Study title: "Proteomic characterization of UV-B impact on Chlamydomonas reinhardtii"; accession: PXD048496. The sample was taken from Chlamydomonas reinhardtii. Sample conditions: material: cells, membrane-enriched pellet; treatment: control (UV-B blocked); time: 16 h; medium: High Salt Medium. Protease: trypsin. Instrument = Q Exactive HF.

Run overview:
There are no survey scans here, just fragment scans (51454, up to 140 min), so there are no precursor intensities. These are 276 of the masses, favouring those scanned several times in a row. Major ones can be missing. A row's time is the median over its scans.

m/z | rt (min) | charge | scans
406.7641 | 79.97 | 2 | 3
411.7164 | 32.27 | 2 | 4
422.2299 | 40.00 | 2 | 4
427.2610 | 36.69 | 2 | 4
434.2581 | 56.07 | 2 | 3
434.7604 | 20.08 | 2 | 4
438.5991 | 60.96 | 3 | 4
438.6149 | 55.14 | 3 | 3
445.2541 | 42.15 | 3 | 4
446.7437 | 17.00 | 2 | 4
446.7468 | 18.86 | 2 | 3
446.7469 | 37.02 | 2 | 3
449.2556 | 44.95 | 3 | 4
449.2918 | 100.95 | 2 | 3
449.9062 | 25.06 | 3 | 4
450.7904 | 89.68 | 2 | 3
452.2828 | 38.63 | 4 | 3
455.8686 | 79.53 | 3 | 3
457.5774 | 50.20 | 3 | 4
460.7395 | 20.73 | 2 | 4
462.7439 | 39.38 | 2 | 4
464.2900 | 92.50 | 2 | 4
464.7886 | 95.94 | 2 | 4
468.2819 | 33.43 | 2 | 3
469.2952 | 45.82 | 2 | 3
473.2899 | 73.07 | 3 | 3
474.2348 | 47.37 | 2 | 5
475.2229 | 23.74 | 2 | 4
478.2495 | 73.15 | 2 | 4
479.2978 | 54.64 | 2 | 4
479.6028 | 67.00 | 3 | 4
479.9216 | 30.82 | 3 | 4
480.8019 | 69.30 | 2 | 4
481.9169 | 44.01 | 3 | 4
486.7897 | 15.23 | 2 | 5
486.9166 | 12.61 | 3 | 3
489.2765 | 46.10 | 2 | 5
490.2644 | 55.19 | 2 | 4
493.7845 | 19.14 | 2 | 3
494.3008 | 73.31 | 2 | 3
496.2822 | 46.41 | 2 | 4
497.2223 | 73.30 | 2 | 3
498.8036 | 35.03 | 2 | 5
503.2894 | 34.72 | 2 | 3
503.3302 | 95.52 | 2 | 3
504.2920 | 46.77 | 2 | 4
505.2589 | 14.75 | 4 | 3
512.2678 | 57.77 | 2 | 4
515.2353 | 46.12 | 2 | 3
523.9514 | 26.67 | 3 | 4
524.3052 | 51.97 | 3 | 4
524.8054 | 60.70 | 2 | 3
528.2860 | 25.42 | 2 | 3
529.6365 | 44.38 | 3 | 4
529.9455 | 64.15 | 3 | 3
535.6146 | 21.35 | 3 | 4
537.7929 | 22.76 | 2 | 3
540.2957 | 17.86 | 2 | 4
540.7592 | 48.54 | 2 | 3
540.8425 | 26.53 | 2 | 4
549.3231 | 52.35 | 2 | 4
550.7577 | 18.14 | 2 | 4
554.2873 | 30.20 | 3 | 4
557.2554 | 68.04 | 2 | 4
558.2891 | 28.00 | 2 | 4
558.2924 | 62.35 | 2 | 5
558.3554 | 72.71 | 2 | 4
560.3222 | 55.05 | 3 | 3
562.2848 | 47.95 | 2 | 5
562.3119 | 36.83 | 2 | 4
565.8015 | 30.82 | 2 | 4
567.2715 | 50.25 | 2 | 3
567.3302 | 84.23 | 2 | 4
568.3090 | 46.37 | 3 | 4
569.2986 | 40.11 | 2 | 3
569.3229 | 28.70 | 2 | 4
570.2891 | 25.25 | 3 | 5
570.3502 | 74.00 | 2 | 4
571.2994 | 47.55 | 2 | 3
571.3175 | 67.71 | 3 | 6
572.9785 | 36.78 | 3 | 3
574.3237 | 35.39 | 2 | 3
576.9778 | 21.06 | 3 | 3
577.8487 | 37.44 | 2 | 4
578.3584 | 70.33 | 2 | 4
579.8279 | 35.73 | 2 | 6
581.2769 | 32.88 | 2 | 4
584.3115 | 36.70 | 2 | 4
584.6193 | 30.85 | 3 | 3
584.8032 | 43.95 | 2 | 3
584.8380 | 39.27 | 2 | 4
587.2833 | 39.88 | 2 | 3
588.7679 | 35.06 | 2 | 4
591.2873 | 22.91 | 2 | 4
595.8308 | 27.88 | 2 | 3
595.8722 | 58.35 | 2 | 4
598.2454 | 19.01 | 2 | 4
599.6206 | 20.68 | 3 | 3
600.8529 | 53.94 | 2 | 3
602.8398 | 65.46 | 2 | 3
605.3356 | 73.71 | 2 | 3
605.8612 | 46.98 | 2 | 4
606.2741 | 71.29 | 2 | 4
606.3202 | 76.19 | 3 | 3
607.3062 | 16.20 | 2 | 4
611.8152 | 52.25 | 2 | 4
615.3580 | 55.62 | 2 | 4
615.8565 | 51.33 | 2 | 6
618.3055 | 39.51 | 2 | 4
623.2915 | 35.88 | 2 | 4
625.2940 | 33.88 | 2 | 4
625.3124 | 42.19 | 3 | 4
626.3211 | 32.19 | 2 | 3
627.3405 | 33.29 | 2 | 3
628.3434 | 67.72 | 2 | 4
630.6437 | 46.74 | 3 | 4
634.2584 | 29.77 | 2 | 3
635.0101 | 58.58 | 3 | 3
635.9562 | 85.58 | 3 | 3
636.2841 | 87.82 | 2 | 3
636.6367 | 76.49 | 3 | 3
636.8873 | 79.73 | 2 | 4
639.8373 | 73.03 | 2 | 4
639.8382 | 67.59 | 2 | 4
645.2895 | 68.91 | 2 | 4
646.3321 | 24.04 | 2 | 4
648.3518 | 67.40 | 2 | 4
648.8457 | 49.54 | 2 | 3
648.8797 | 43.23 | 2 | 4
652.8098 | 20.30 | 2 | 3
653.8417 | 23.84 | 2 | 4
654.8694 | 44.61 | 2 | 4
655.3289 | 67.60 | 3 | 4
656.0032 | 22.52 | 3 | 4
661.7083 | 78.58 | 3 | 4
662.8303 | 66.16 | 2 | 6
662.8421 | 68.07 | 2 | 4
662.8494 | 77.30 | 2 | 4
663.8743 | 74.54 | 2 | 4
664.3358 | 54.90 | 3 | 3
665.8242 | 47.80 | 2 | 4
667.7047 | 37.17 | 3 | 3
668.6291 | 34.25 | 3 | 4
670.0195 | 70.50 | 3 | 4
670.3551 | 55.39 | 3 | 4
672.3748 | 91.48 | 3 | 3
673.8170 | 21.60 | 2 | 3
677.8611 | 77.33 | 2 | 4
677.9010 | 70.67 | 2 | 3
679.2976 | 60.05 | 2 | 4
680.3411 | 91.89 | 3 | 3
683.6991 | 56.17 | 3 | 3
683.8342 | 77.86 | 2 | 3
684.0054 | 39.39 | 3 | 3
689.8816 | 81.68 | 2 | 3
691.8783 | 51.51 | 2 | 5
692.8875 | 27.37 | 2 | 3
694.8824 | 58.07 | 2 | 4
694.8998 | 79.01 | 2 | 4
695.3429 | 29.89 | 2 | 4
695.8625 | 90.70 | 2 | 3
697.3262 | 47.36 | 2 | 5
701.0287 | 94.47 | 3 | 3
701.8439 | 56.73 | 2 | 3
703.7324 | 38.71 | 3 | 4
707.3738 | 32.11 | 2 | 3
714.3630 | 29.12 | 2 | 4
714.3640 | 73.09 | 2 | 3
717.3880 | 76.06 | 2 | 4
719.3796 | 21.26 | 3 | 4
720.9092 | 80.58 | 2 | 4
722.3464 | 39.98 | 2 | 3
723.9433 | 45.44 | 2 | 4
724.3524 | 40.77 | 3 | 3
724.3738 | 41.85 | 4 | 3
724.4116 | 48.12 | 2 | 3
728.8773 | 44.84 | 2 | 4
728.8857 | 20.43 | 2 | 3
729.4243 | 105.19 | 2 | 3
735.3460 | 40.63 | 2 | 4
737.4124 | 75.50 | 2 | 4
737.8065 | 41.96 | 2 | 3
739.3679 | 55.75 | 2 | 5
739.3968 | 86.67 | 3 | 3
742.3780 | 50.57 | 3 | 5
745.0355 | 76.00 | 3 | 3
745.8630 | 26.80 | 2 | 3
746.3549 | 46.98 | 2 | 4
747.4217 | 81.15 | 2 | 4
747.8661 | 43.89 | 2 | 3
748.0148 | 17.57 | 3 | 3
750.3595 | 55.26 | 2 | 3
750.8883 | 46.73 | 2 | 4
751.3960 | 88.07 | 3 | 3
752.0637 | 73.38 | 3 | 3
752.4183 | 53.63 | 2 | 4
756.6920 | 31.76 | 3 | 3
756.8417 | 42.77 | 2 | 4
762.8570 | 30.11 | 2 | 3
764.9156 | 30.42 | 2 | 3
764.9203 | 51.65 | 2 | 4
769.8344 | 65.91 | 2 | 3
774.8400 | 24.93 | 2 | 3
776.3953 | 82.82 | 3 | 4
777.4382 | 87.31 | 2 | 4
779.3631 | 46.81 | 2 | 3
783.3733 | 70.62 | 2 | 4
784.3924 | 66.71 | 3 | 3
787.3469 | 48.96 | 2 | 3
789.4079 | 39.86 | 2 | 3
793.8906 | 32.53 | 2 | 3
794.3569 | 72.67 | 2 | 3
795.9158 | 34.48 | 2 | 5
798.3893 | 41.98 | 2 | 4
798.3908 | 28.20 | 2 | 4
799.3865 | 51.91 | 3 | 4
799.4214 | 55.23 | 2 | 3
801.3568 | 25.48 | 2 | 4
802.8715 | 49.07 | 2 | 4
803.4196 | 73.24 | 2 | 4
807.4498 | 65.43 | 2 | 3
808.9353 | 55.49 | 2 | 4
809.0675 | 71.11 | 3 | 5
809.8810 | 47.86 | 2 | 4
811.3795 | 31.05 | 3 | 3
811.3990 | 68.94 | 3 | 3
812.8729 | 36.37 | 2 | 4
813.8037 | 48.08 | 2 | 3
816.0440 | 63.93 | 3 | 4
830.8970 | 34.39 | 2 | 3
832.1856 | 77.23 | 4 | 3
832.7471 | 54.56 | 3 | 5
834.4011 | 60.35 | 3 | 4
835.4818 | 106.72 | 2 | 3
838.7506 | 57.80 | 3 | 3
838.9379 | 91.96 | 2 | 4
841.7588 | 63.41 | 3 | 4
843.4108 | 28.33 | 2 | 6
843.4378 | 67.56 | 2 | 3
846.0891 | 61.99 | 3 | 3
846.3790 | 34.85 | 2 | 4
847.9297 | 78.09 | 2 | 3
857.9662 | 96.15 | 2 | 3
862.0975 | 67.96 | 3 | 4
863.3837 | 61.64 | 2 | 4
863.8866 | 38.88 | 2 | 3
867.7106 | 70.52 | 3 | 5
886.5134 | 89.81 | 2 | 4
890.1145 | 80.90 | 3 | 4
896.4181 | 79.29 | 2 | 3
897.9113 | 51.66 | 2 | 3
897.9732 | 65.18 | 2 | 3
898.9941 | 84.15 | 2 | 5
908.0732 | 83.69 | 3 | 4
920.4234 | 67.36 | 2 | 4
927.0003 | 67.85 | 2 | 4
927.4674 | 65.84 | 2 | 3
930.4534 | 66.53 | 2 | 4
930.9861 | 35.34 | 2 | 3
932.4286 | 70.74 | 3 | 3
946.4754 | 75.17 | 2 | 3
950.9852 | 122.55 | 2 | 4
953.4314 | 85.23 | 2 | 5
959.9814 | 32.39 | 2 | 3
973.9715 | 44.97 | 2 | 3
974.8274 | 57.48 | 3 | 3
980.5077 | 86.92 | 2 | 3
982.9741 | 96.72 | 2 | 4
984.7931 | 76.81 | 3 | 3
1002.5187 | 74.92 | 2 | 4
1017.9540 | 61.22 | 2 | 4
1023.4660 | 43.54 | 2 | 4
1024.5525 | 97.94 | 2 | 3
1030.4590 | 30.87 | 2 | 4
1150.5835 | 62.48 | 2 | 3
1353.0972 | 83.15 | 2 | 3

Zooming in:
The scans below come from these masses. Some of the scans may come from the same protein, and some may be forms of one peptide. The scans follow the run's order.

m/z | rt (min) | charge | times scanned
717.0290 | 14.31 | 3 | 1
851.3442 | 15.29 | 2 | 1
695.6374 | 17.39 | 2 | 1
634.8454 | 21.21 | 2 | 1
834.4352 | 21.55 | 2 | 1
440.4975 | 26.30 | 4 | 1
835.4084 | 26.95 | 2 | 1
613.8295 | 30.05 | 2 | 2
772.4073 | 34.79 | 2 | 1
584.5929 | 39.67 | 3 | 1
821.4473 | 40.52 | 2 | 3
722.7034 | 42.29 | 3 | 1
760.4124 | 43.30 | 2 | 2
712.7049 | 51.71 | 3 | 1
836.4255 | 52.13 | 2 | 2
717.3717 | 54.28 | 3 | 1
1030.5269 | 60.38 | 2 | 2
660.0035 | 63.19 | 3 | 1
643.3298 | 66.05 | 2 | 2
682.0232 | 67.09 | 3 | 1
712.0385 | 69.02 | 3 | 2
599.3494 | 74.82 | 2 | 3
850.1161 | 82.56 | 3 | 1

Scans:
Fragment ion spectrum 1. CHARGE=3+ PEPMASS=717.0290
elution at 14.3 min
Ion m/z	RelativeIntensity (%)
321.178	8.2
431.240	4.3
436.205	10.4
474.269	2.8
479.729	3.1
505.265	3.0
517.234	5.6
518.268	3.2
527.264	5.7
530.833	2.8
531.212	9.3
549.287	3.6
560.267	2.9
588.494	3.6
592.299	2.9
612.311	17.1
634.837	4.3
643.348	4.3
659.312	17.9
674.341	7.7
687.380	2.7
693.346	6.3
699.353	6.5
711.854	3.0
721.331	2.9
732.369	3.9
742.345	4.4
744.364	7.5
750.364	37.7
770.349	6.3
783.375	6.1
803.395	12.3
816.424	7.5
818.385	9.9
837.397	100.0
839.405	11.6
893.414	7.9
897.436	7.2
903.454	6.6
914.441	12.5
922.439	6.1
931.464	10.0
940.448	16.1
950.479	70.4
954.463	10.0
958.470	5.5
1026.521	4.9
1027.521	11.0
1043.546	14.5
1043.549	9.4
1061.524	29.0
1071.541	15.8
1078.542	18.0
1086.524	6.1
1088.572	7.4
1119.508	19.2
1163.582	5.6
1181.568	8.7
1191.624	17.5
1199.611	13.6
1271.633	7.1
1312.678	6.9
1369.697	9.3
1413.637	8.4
Proposed peptide: GSDRDKPTTLQLSGGSIDSSK (confident)
Peak labels: 837.397 y(9), 950.479 y(10), 750.364 y(8), 1061.524 y(11)-NH3, 1078.542 y(11), 659.312 b(6), 1191.624 y(12), 940.448 b(9)-H2O, 1071.541 b(10), 1199.611 b(11), 839.405 b(8)-H2O, 436.205 y(4), 1043.549 a(10), 531.212 b(5), 321.178 y(3), 1312.678 b(12), 693.346 y(7), 527.264 b(10)-H2O++, 958.470 b(9), 549.287 y(5), 479.729 b(9)++

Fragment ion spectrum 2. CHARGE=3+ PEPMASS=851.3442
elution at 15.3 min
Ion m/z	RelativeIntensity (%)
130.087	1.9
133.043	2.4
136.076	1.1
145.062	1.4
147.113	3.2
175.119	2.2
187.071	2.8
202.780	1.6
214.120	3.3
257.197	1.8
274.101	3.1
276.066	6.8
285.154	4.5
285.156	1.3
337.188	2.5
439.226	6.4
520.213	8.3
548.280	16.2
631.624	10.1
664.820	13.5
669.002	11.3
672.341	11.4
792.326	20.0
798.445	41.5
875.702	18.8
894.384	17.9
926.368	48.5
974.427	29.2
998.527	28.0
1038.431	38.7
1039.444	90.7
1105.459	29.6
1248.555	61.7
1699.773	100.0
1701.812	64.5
Proposed peptide: SGEM(ox)YRGELC(cam)DAEDNM(ox)NC(cam)QLK (fairly confident)
Peak labels: 1039.444 b(9), 926.368 b(8), 1038.431 y(8), 974.427 y(8)-CH4SO, 792.326 y(6)-NH3, 548.280 y(4), 147.113 y(1), 274.101 b(3), 133.043 immonium C(cam), 130.087 y(1)-NH3, 145.062 b(2), 136.076 immonium Y

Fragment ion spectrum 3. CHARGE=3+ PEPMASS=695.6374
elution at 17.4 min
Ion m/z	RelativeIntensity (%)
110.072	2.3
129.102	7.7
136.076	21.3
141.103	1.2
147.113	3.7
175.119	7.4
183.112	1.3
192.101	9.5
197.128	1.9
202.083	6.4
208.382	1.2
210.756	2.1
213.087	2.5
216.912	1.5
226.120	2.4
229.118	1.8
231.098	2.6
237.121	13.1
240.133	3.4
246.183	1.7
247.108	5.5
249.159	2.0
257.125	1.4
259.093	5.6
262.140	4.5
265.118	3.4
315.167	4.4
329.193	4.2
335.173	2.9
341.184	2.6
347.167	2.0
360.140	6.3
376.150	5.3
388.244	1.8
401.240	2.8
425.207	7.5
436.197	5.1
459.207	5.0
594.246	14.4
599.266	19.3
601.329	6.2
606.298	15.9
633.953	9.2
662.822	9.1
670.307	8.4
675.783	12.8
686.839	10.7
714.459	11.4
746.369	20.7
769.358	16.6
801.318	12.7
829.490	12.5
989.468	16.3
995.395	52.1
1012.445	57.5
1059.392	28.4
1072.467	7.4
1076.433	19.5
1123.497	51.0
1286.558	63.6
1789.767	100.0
Proposed peptide: YTEEVIYKEENM(ox)DYDK (confident)
Peak labels: 1286.558 y(10)-CH4SO, 995.395 y(8)-CH4SO, 1123.497 y(9)-CH4SO, 1059.392 y(8), 136.076 immonium Y, 594.246 y(9)++, 237.121 a(2), 675.783 y(10)++, 801.318 y(6), 129.102 y(1)-H2O, 425.207 y(3), 247.108 b(2)-H2O, 376.150 b(3)-H2O, 262.140 y(2), 147.113 y(1), 265.118 b(2)

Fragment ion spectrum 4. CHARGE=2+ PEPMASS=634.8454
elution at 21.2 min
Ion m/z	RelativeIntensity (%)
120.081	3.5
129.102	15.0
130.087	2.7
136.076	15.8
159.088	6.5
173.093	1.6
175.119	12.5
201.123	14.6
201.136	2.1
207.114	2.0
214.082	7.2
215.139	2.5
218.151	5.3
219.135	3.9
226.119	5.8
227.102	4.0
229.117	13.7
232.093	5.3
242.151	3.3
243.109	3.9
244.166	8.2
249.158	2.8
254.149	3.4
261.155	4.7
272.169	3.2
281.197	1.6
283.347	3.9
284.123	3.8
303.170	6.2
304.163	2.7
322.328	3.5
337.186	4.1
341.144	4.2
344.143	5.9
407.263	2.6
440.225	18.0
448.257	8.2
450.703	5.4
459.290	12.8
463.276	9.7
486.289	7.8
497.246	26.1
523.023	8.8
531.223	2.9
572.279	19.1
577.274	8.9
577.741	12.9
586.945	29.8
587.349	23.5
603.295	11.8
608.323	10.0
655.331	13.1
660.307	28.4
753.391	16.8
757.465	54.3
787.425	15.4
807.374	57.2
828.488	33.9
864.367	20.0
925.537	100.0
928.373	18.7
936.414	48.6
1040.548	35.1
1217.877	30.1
Proposed peptide: VEDPAGLQAGLAK (confident)
Peak labels: 925.537 y(10), 757.465 y(8), 828.488 y(9), 587.349 y(6), 129.102 y(1)-H2O, 201.123 a(2), 229.117 b(2), 459.290 y(5), 463.276 y(10)++, 344.143 b(3), 226.119 PAG internal, 218.151 y(2), 341.144 DPAG internal, 284.123 DPA internal, 130.087 y(1)-NH3

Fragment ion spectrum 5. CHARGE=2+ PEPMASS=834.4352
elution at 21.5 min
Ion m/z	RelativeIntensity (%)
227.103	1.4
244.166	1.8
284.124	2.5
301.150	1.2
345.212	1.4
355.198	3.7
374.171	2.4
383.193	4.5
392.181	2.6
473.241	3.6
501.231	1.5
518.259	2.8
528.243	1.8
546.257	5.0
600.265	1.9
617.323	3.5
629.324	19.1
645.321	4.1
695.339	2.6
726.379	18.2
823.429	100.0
Proposed peptide: VTPEGVYVPPPPSNSK (tentative)
Peak labels: 823.429 y(8), 629.324 y(6), 726.379 y(7), 546.257 PEGVY internal, 383.193 PEGV internal, 645.321 PEGVYV internal, 284.124 PEG internal, 227.103 PE internal

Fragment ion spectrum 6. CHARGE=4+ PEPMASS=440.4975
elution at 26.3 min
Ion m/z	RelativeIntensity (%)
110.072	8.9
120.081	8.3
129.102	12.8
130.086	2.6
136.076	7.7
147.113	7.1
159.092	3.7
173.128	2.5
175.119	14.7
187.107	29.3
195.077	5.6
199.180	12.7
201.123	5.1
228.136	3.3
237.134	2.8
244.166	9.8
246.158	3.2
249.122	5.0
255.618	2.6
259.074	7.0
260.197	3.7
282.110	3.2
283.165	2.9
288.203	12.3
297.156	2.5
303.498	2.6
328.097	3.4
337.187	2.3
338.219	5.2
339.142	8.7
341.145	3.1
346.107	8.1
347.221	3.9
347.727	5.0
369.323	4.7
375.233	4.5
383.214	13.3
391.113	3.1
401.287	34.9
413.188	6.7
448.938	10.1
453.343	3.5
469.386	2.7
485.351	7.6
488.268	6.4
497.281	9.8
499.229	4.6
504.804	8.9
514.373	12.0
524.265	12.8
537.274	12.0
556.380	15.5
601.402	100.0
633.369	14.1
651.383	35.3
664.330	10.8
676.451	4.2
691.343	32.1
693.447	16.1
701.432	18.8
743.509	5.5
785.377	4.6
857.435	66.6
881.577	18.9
Proposed peptide: DVSNHVVLAMHALKPK (fairly confident)
Peak labels: 187.107 a(2), 693.447 y(6), 556.380 y(5), 129.102 y(1)-H2O, 244.166 y(2), 110.072 immonium H, 504.804 y(9)++, 485.351 y(4), 147.113 y(1), 347.221 y(6)++, 130.086 y(1)-NH3

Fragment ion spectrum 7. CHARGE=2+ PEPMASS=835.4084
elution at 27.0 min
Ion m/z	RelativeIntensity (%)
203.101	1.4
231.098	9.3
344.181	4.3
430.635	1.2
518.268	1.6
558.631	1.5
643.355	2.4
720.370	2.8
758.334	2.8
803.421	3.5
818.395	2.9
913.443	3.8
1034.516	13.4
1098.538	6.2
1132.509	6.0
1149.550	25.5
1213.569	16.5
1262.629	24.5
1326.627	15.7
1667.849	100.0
Proposed peptide: TEIIDGEALRDM(ox)YK (fairly confident)
Peak labels: 1213.569 y(10), 1326.627 y(11), 231.098 b(2), 1098.538 y(9), 344.181 b(3), 720.370 y(12)++, 203.101 a(2)

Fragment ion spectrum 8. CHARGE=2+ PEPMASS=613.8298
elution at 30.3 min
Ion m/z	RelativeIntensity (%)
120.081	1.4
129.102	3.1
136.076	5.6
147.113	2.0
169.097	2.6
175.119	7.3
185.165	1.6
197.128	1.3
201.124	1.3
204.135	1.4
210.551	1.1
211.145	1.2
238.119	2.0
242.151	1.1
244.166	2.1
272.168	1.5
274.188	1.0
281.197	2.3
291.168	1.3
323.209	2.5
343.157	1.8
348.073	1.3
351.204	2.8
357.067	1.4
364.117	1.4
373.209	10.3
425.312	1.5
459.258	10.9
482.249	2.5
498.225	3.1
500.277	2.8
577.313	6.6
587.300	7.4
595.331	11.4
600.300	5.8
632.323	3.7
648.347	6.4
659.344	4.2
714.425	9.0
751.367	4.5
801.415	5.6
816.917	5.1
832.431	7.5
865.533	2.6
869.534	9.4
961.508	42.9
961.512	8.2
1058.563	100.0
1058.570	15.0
Proposed peptide: APPPLYENLGR (fairly confident)
Peak labels: 1058.563 y(9), 961.508 y(8), 175.119 y(1), 600.300 PPLYE internal, 136.076 immonium Y, 751.367 y(6), 169.097 b(2), 211.145 PL internal

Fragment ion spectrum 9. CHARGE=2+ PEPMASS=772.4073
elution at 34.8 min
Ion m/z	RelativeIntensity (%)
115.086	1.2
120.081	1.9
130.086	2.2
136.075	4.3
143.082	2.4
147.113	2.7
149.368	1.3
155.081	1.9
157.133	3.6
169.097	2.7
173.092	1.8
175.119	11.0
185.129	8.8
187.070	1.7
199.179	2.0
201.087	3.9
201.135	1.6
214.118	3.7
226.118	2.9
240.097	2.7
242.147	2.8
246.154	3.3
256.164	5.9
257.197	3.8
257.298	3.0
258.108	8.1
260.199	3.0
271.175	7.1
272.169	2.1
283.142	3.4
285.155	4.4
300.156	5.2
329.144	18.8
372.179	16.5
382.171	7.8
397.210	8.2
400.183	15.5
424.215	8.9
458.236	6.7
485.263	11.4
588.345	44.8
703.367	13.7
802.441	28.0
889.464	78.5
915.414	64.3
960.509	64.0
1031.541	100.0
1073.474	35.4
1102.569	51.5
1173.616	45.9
Proposed peptide: AAIDAAAASVDTQLAR (confident)
Peak labels: 1031.541 y(10), 889.464 y(8), 960.509 y(9), 1102.569 y(11), 1173.616 y(12), 588.345 y(5), 802.441 y(7), 329.144 DAAA internal, 703.367 y(6), 175.119 y(1), 424.215 b(5)-H2O, 185.129 AI internal, 258.108 DAA internal, 256.164 b(3), 300.156 AID internal, 285.155 AAAA internal, 214.118 AAA internal, 157.133 AI-CO internal, 246.154 y(2), 242.147 QL internal, 143.082 b(2), 187.070 DA internal, 115.086 a(2)

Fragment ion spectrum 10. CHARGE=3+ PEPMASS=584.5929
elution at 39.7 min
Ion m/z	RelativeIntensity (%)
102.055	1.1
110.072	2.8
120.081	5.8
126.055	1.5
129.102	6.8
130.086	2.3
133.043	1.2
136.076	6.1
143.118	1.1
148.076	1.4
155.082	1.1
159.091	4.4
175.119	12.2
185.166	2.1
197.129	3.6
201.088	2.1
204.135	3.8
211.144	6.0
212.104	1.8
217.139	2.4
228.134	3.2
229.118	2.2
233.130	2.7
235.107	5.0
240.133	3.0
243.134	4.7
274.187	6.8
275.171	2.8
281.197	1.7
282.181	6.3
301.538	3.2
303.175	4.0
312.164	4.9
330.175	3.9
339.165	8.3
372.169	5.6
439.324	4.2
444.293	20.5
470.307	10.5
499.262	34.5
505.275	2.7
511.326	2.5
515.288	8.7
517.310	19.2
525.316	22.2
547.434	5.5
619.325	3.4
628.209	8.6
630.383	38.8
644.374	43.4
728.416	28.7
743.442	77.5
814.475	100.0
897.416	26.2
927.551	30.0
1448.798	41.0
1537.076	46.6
Proposed peptide: SFHVDM(ox)DNC(cam)WGIVR (fairly confident)
Peak labels: 444.293 y(4), 175.119 y(1), 274.187 y(2), 120.081 immonium F, 372.169 b(3), 235.107 b(2), 159.091 immonium W, 110.072 immonium H, 133.043 immonium C(cam)

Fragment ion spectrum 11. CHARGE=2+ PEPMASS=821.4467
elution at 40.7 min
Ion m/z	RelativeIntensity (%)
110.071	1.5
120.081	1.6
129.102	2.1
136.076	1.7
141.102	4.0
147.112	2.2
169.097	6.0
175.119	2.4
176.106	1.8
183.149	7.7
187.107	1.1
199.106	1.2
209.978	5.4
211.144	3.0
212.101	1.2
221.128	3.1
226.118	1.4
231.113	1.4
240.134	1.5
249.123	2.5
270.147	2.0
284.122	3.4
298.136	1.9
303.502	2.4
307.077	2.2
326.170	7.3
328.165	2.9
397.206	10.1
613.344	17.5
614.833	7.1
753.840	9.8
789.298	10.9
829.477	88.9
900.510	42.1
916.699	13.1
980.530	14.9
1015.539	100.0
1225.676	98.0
Proposed peptide: FTPAPIDAPTSANLVK (fairly confident)
Peak labels: 1015.539 y(10), 1225.676 y(12), 829.477 y(8), 900.510 y(9), 613.344 y(12)++, 397.206 APID internal, 183.149 PI-CO internal, 326.170 PID internal, 169.097 PA internal, 141.102 PA-CO internal, 284.122 DAP internal, 221.128 a(2), 211.144 PI internal, 328.165 b(3)-H2O, 249.123 b(2), 147.112 y(1), 129.102 y(1)-H2O, 270.147 TPA internal, 120.081 immonium F, 231.113 b(2)-H2O, 199.106 TP internal

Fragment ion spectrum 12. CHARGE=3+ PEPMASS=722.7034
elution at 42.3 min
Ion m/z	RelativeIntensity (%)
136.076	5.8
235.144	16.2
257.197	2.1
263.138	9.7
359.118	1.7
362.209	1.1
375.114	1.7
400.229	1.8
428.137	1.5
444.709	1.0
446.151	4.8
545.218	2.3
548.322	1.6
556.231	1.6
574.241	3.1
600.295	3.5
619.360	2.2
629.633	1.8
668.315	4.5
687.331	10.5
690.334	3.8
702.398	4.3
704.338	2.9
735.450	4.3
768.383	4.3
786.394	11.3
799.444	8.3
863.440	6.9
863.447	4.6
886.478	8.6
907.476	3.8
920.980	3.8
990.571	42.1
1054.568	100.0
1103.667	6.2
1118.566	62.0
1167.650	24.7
Proposed peptide: YVVSGDDAKLPASPM(ox)AIM(ox)LR (fairly confident)
Peak labels: 1054.568 y(10)-CH4SO, 1118.566 y(10), 1167.650 y(11)-CH4SO, 235.144 a(2), 263.138 b(2), 886.478 y(8)-CH4SO, 799.444 y(7)-CH4SO, 136.076 immonium Y, 863.447 y(7), 702.398 y(6)-CH4SO, 600.295 b(12)-NH3++, 619.360 y(5), 375.114 SGDD internal, 359.118 GDDA internal, 548.322 y(4), 362.209 b(3)

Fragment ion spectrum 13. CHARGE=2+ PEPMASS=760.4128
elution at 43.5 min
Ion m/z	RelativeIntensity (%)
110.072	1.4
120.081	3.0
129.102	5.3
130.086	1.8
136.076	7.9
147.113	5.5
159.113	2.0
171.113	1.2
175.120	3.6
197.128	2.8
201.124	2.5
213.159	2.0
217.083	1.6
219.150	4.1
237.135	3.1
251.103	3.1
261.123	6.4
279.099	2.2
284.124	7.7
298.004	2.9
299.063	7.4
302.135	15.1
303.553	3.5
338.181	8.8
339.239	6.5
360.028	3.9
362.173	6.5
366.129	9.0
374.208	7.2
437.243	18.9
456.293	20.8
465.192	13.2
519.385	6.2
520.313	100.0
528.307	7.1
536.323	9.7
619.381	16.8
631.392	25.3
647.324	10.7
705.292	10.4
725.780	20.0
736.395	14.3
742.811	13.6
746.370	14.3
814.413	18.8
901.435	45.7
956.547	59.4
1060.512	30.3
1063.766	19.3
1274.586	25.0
Proposed peptide: VSDYVTVHVPYIK (confident)
Peak labels: 520.313 y(4), 956.547 y(8), 901.435 b(8), 619.381 y(5), 302.135 b(3), 746.370 b(7)-H2O, 465.192 b(4), 366.129 SDY internal, 338.181 TVH internal, 136.076 immonium Y, 284.124 b(3)-H2O, 374.208 PYI internal, 528.307 y(9)++, 261.123 PY internal, 147.113 y(1), 129.102 y(1)-H2O, 251.103 DY-CO internal, 237.135 VH internal, 197.128 VP internal, 201.124 VT internal, 279.099 DY internal, 159.113 a(2), 130.086 y(1)-NH3, 110.072 immonium H

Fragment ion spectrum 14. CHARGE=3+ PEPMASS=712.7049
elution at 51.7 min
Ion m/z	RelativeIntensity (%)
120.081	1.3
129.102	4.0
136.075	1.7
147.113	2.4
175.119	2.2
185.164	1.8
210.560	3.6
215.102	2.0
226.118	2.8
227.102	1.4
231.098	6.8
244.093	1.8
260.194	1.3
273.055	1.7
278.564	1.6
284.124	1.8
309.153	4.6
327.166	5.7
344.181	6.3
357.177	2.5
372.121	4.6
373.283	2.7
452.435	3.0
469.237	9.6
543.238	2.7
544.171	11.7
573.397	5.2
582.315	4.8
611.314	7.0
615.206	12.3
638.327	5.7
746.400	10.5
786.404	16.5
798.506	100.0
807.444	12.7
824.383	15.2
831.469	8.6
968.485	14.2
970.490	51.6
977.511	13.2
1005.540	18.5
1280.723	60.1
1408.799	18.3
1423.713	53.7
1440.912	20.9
Proposed peptide: C(pyrocam)EVDGAIKGPEGAAPQTVLIK (leaning)
Peak labels: 798.506 y(7), 1280.723 y(13), 1408.799 y(14), 615.206 b(6), 544.171 b(5), 327.166 PQT internal, 573.397 y(5), 309.153 PQT-H2O internal, 372.121 b(3), 129.102 y(1)-H2O, 226.118 PQ internal, 373.283 y(3), 357.177 DGAI internal, 147.113 y(1), 215.102 VD internal, 284.124 GPE internal, 244.093 DGA internal, 273.055 b(2), 227.102 PE internal, 260.194 y(2)

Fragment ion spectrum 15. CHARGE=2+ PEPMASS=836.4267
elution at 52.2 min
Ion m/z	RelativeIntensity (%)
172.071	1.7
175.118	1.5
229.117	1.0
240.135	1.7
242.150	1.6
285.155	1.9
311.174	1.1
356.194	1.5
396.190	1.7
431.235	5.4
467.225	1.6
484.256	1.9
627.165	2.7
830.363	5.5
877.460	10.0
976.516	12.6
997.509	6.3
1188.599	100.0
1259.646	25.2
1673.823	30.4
Proposed peptide: GNLQAPDVAFIDNAAR (confident)
Peak labels: 1188.599 y(11), 1259.646 y(12), 976.516 y(9), 877.460 y(8), 431.235 y(4), 484.256 b(5), 285.155 b(3), 396.190 b(4)-NH3, 172.071 b(2), 467.225 b(5)-NH3, 242.150 LQ internal, 175.118 y(1), 356.194 NLQ internal, 229.117 ID internal

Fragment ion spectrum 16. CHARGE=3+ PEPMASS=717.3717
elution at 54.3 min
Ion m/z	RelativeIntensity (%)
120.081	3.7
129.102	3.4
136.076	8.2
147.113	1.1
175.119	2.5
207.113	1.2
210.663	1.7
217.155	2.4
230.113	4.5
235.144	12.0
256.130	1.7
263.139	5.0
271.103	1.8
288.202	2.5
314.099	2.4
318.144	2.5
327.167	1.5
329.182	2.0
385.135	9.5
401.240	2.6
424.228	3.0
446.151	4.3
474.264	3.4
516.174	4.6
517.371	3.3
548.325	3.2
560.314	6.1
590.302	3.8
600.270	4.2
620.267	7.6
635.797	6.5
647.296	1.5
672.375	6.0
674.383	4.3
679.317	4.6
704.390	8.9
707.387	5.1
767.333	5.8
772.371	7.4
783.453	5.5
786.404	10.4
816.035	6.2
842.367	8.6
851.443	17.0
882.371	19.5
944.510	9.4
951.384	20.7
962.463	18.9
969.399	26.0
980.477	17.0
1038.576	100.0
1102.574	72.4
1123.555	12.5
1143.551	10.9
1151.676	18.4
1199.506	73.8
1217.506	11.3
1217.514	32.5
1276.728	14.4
Against scan 12, this peptide measures about 16.00 Da lighter. Shared peaks include that scan's b(2) and y(4). Shifted by that mass: that scan's y(10) to 1102.574.
Proposed peptide: YVVSGDDAKLPASPMAIM(ox)LR (leaning) or YVVSGDDAKLPASPM(ox)AIMLR (doubtful)
Peak labels, assuming the first: 1038.576 y(10)-CH4SO, 1102.574 y(10), 851.443 y(16)++, 235.144 a(2), 136.076 immonium Y, 672.375 y(12)++, 783.453 y(7)-CH4SO, 263.139 b(2), 548.325 y(4), 424.228 y(7)++, 175.119 y(1), 288.202 y(2)

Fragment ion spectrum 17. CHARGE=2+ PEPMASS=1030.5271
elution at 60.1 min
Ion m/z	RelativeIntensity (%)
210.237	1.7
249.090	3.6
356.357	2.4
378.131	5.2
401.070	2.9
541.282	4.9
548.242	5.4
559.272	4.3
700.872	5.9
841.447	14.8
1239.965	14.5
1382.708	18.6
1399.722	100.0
Proposed peptide: M(ox)TELGIPVFNTPGANANAVK (fairly confident)
Peak labels: 1399.722 y(14), 1382.708 y(14)-NH3, 841.447 y(9), 548.242 b(5), 378.131 b(3), 249.090 b(2)

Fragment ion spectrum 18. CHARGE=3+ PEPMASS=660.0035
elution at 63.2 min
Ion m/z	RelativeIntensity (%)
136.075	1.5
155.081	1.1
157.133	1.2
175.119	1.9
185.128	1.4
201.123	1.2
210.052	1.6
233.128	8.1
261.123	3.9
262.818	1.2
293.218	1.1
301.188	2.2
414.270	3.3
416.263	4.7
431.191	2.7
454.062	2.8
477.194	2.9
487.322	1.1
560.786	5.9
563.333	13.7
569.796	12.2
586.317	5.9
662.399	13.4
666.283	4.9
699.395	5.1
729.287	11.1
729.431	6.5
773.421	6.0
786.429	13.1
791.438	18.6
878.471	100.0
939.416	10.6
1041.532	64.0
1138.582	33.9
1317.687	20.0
Proposed peptide: DM(ox)DTHLPLPGVSIGDIGPK (fairly confident)
Peak labels: 786.429 y(8), 729.287 b(6), 939.416 b(8), 586.317 y(6), 699.395 y(7), 414.270 y(4), 301.188 y(3)

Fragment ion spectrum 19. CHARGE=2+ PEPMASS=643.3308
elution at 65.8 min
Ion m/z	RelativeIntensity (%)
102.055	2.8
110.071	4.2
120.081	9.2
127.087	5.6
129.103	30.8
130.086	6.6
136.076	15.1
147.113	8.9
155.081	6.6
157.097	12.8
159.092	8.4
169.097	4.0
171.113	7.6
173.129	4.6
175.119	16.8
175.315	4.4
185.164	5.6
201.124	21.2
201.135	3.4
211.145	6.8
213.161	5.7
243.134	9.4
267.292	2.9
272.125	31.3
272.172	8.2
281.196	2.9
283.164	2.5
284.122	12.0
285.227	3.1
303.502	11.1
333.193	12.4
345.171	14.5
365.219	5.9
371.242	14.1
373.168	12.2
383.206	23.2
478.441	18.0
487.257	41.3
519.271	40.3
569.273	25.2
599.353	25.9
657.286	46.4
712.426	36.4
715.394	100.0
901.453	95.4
Proposed peptide: GVDLGEPVWWK (confident)
Peak labels: 715.394 y(5), 901.453 y(7), 519.271 y(3), 272.125 b(3), 129.103 a(2), 383.206 PVW internal, 345.171 WW-CO internal, 157.097 b(2), 333.193 y(2), 373.168 WW internal, 284.122 GEP internal, 147.113 y(1), 159.092 immonium W, 171.113 LG internal, 130.086 y(1)-NH3, 102.055 immonium E

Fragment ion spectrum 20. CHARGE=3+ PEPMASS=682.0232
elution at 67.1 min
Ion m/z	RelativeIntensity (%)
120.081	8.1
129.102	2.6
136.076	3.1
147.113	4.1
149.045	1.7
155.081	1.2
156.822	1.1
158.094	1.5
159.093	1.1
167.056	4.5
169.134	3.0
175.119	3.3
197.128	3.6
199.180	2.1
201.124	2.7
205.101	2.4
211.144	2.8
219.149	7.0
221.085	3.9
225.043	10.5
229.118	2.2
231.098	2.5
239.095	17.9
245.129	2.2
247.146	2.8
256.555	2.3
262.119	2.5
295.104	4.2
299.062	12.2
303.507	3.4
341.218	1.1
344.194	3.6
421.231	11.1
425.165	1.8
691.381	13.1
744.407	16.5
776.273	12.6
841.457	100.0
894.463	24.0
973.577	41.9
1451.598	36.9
Proposed peptide: MTELGIPVFNTPGANANAVK (fairly confident)
Peak labels: 841.457 b(8), 744.407 y(8), 421.231 y(9)++, 120.081 immonium F, 147.113 y(1), 344.194 y(7)++, 129.102 y(1)-H2O, 205.101 a(2)

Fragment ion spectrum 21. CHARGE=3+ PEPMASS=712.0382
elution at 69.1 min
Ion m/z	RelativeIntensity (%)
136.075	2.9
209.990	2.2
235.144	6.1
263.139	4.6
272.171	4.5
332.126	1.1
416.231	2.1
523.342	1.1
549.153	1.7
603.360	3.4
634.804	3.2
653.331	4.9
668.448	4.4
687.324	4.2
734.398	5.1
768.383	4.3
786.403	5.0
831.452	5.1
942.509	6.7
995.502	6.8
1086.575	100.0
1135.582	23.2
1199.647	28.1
Against scan 12, this peptide measures about 32.00 Da lighter. The peaks in common include that scan's b(2). Moved by the same mass: scan 12's y(7) to 831.452, y(10) to 1086.575.
Proposed peptide: YVVSGDDAKLPASPMAIMLR (fairly confident)
Peak labels: 1086.575 y(10), 1199.647 y(11), 235.144 a(2), 734.398 y(6), 831.452 y(7), 263.139 b(2), 603.360 y(5), 136.075 immonium Y, 416.231 y(7)++

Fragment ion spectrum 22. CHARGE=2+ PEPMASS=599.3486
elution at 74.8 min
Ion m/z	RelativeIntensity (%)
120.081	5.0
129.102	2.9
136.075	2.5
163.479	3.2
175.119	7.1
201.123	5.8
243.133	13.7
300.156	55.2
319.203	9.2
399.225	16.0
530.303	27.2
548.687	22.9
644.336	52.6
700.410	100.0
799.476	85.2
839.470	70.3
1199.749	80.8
Proposed peptide: (fo)-TLGVVGLGAIGGR (fairly confident)
Peak labels: 700.410 y(8), 799.476 y(9), 300.156 b(3), 530.303 y(6), 399.225 b(4), 243.133 b(2), 175.119 y(1)

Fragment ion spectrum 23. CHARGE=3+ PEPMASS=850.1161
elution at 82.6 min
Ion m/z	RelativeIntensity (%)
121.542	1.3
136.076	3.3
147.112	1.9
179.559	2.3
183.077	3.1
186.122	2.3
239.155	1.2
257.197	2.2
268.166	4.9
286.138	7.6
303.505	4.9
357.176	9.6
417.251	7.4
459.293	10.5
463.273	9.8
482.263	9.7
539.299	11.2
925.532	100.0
Relative to scan 4, this peptide measures about 1279.65 Da heavier. Recurring here: that scan's y(5), y(10) and y(10)++.
Proposed peptide: GDIAYTVLDFGKVEDPAGLQAGLAK (tentative)
Peak labels: 925.532 y(10), 459.293 y(5), 463.273 y(10)++, 357.176 b(4), 286.138 b(3), 136.076 immonium Y, 186.122 GK internal, 147.112 y(1)

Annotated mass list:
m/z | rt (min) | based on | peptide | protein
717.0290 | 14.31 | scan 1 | GSDRDKPTTLQLSGGSIDSSK | Methyltransferase (A0A2K3D3B1)
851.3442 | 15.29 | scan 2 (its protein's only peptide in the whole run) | SGEM(ox)YRGELC(cam)DAEDNM(ox)NC(cam)QLK | Small nuclear ribonucleoprotein Sm D3 (A8I0E2) (rests on one peptide)
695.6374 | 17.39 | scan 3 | YTEEVIYKEENM(ox)DYDK | Phosphoglycerate dehydrogenase (A0A2K3DKV5)
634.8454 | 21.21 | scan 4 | VEDPAGLQAGLAK | Phosphoglycerate dehydrogenase (A0A2K3DKV5)
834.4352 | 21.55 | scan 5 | VTPEGVYVPPPPSNSK (uncertain) | Acyl-coenzyme A oxidase (A0A2K3CU56), if the peptide is right
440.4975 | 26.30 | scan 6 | DVSNHVVLAMHALKPK | Eukaryotic translation initiation factor 3 subunit 7 (A0A2K3DSI2)
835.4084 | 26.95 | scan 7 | TEIIDGEALRDM(ox)YK | Phosphoglycerate dehydrogenase (A0A2K3DKV5)
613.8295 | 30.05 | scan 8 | APPPLYENLGR | glutaminase (A0A2K3DWS8)
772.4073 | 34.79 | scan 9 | AAIDAAAASVDTQLAR | Photolyase/cryptochrome alpha/beta domain-containing protein (A0A2K3D0R8)
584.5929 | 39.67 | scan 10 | SFHVDM(ox)DNC(cam)WGIVR | Eukaryotic translation initiation factor 3 subunit 7 (A0A2K3DSI2)
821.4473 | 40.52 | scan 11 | FTPAPIDAPTSANLVK | Cilia- and flagella-associated protein 36 (A0A2K3DD80)
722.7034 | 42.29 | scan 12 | YVVSGDDAKLPASPM(ox)AIM(ox)LR | Phosphoglycerate dehydrogenase (A0A2K3DKV5)
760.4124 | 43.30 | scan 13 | VSDYVTVHVPYIK | Phosphoglycerate dehydrogenase (A0A2K3DKV5)
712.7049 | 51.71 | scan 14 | C(pyrocam)EVDGAIKGPEGAAPQTVLIK (uncertain) | Eukaryotic translation initiation factor 3 subunit 7 (A0A2K3DSI2), if the peptide is right
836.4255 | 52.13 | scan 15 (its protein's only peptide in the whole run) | GNLQAPDVAFIDNAAR | COP9 signalosome complex subunit 3 (A0A2K3CUI2) (rests on one peptide)
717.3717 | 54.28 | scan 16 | YVVSGDDAKLPASPMAIM(ox)LR (site uncertain) | Phosphoglycerate dehydrogenase (A0A2K3DKV5)
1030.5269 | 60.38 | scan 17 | M(ox)TELGIPVFNTPGANANAVK | Phosphoglycerate dehydrogenase (A0A2K3DKV5)
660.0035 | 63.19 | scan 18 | DM(ox)DTHLPLPGVSIGDIGPK | Acyl-coenzyme A oxidase (A0A2K3CU56)
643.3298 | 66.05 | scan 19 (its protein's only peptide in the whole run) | GVDLGEPVWWK | Chlorophyll a-b binding protein, chloroplastic (A0A2K3E2Y8) (rests on one peptide)
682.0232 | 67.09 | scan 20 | MTELGIPVFNTPGANANAVK | Phosphoglycerate dehydrogenase (A0A2K3DKV5)
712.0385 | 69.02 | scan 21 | YVVSGDDAKLPASPMAIMLR | Phosphoglycerate dehydrogenase (A0A2K3DKV5)
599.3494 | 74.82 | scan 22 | (fo)-TLGVVGLGAIGGR | Phosphoglycerate dehydrogenase (A0A2K3DKV5)
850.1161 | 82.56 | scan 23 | GDIAYTVLDFGKVEDPAGLQAGLAK (uncertain) | Phosphoglycerate dehydrogenase (A0A2K3DKV5), if the peptide is right

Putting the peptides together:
- Scans 3, 4, 7, 12, 13, 16, 17, 20, 21 and 22: 7 peptides of Phosphoglycerate dehydrogenase (CHLRE_07g344400v5, A0A2K3DKV5). These scans cover residues 105-124, 155-174, 194-209, 230-242, 286-298, 325-338 and 463-475 of its 509 residues. Scan 23 may belong here too.
- Scans 6 and 10: 2 peptides of Eukaryotic translation initiation factor 3 subunit 7 (CHLRE_05g242300v5, A0A2K3DSI2). These scans cover residues 449-464 and 469-482 of its 567 residues. Scan 14 may belong here too.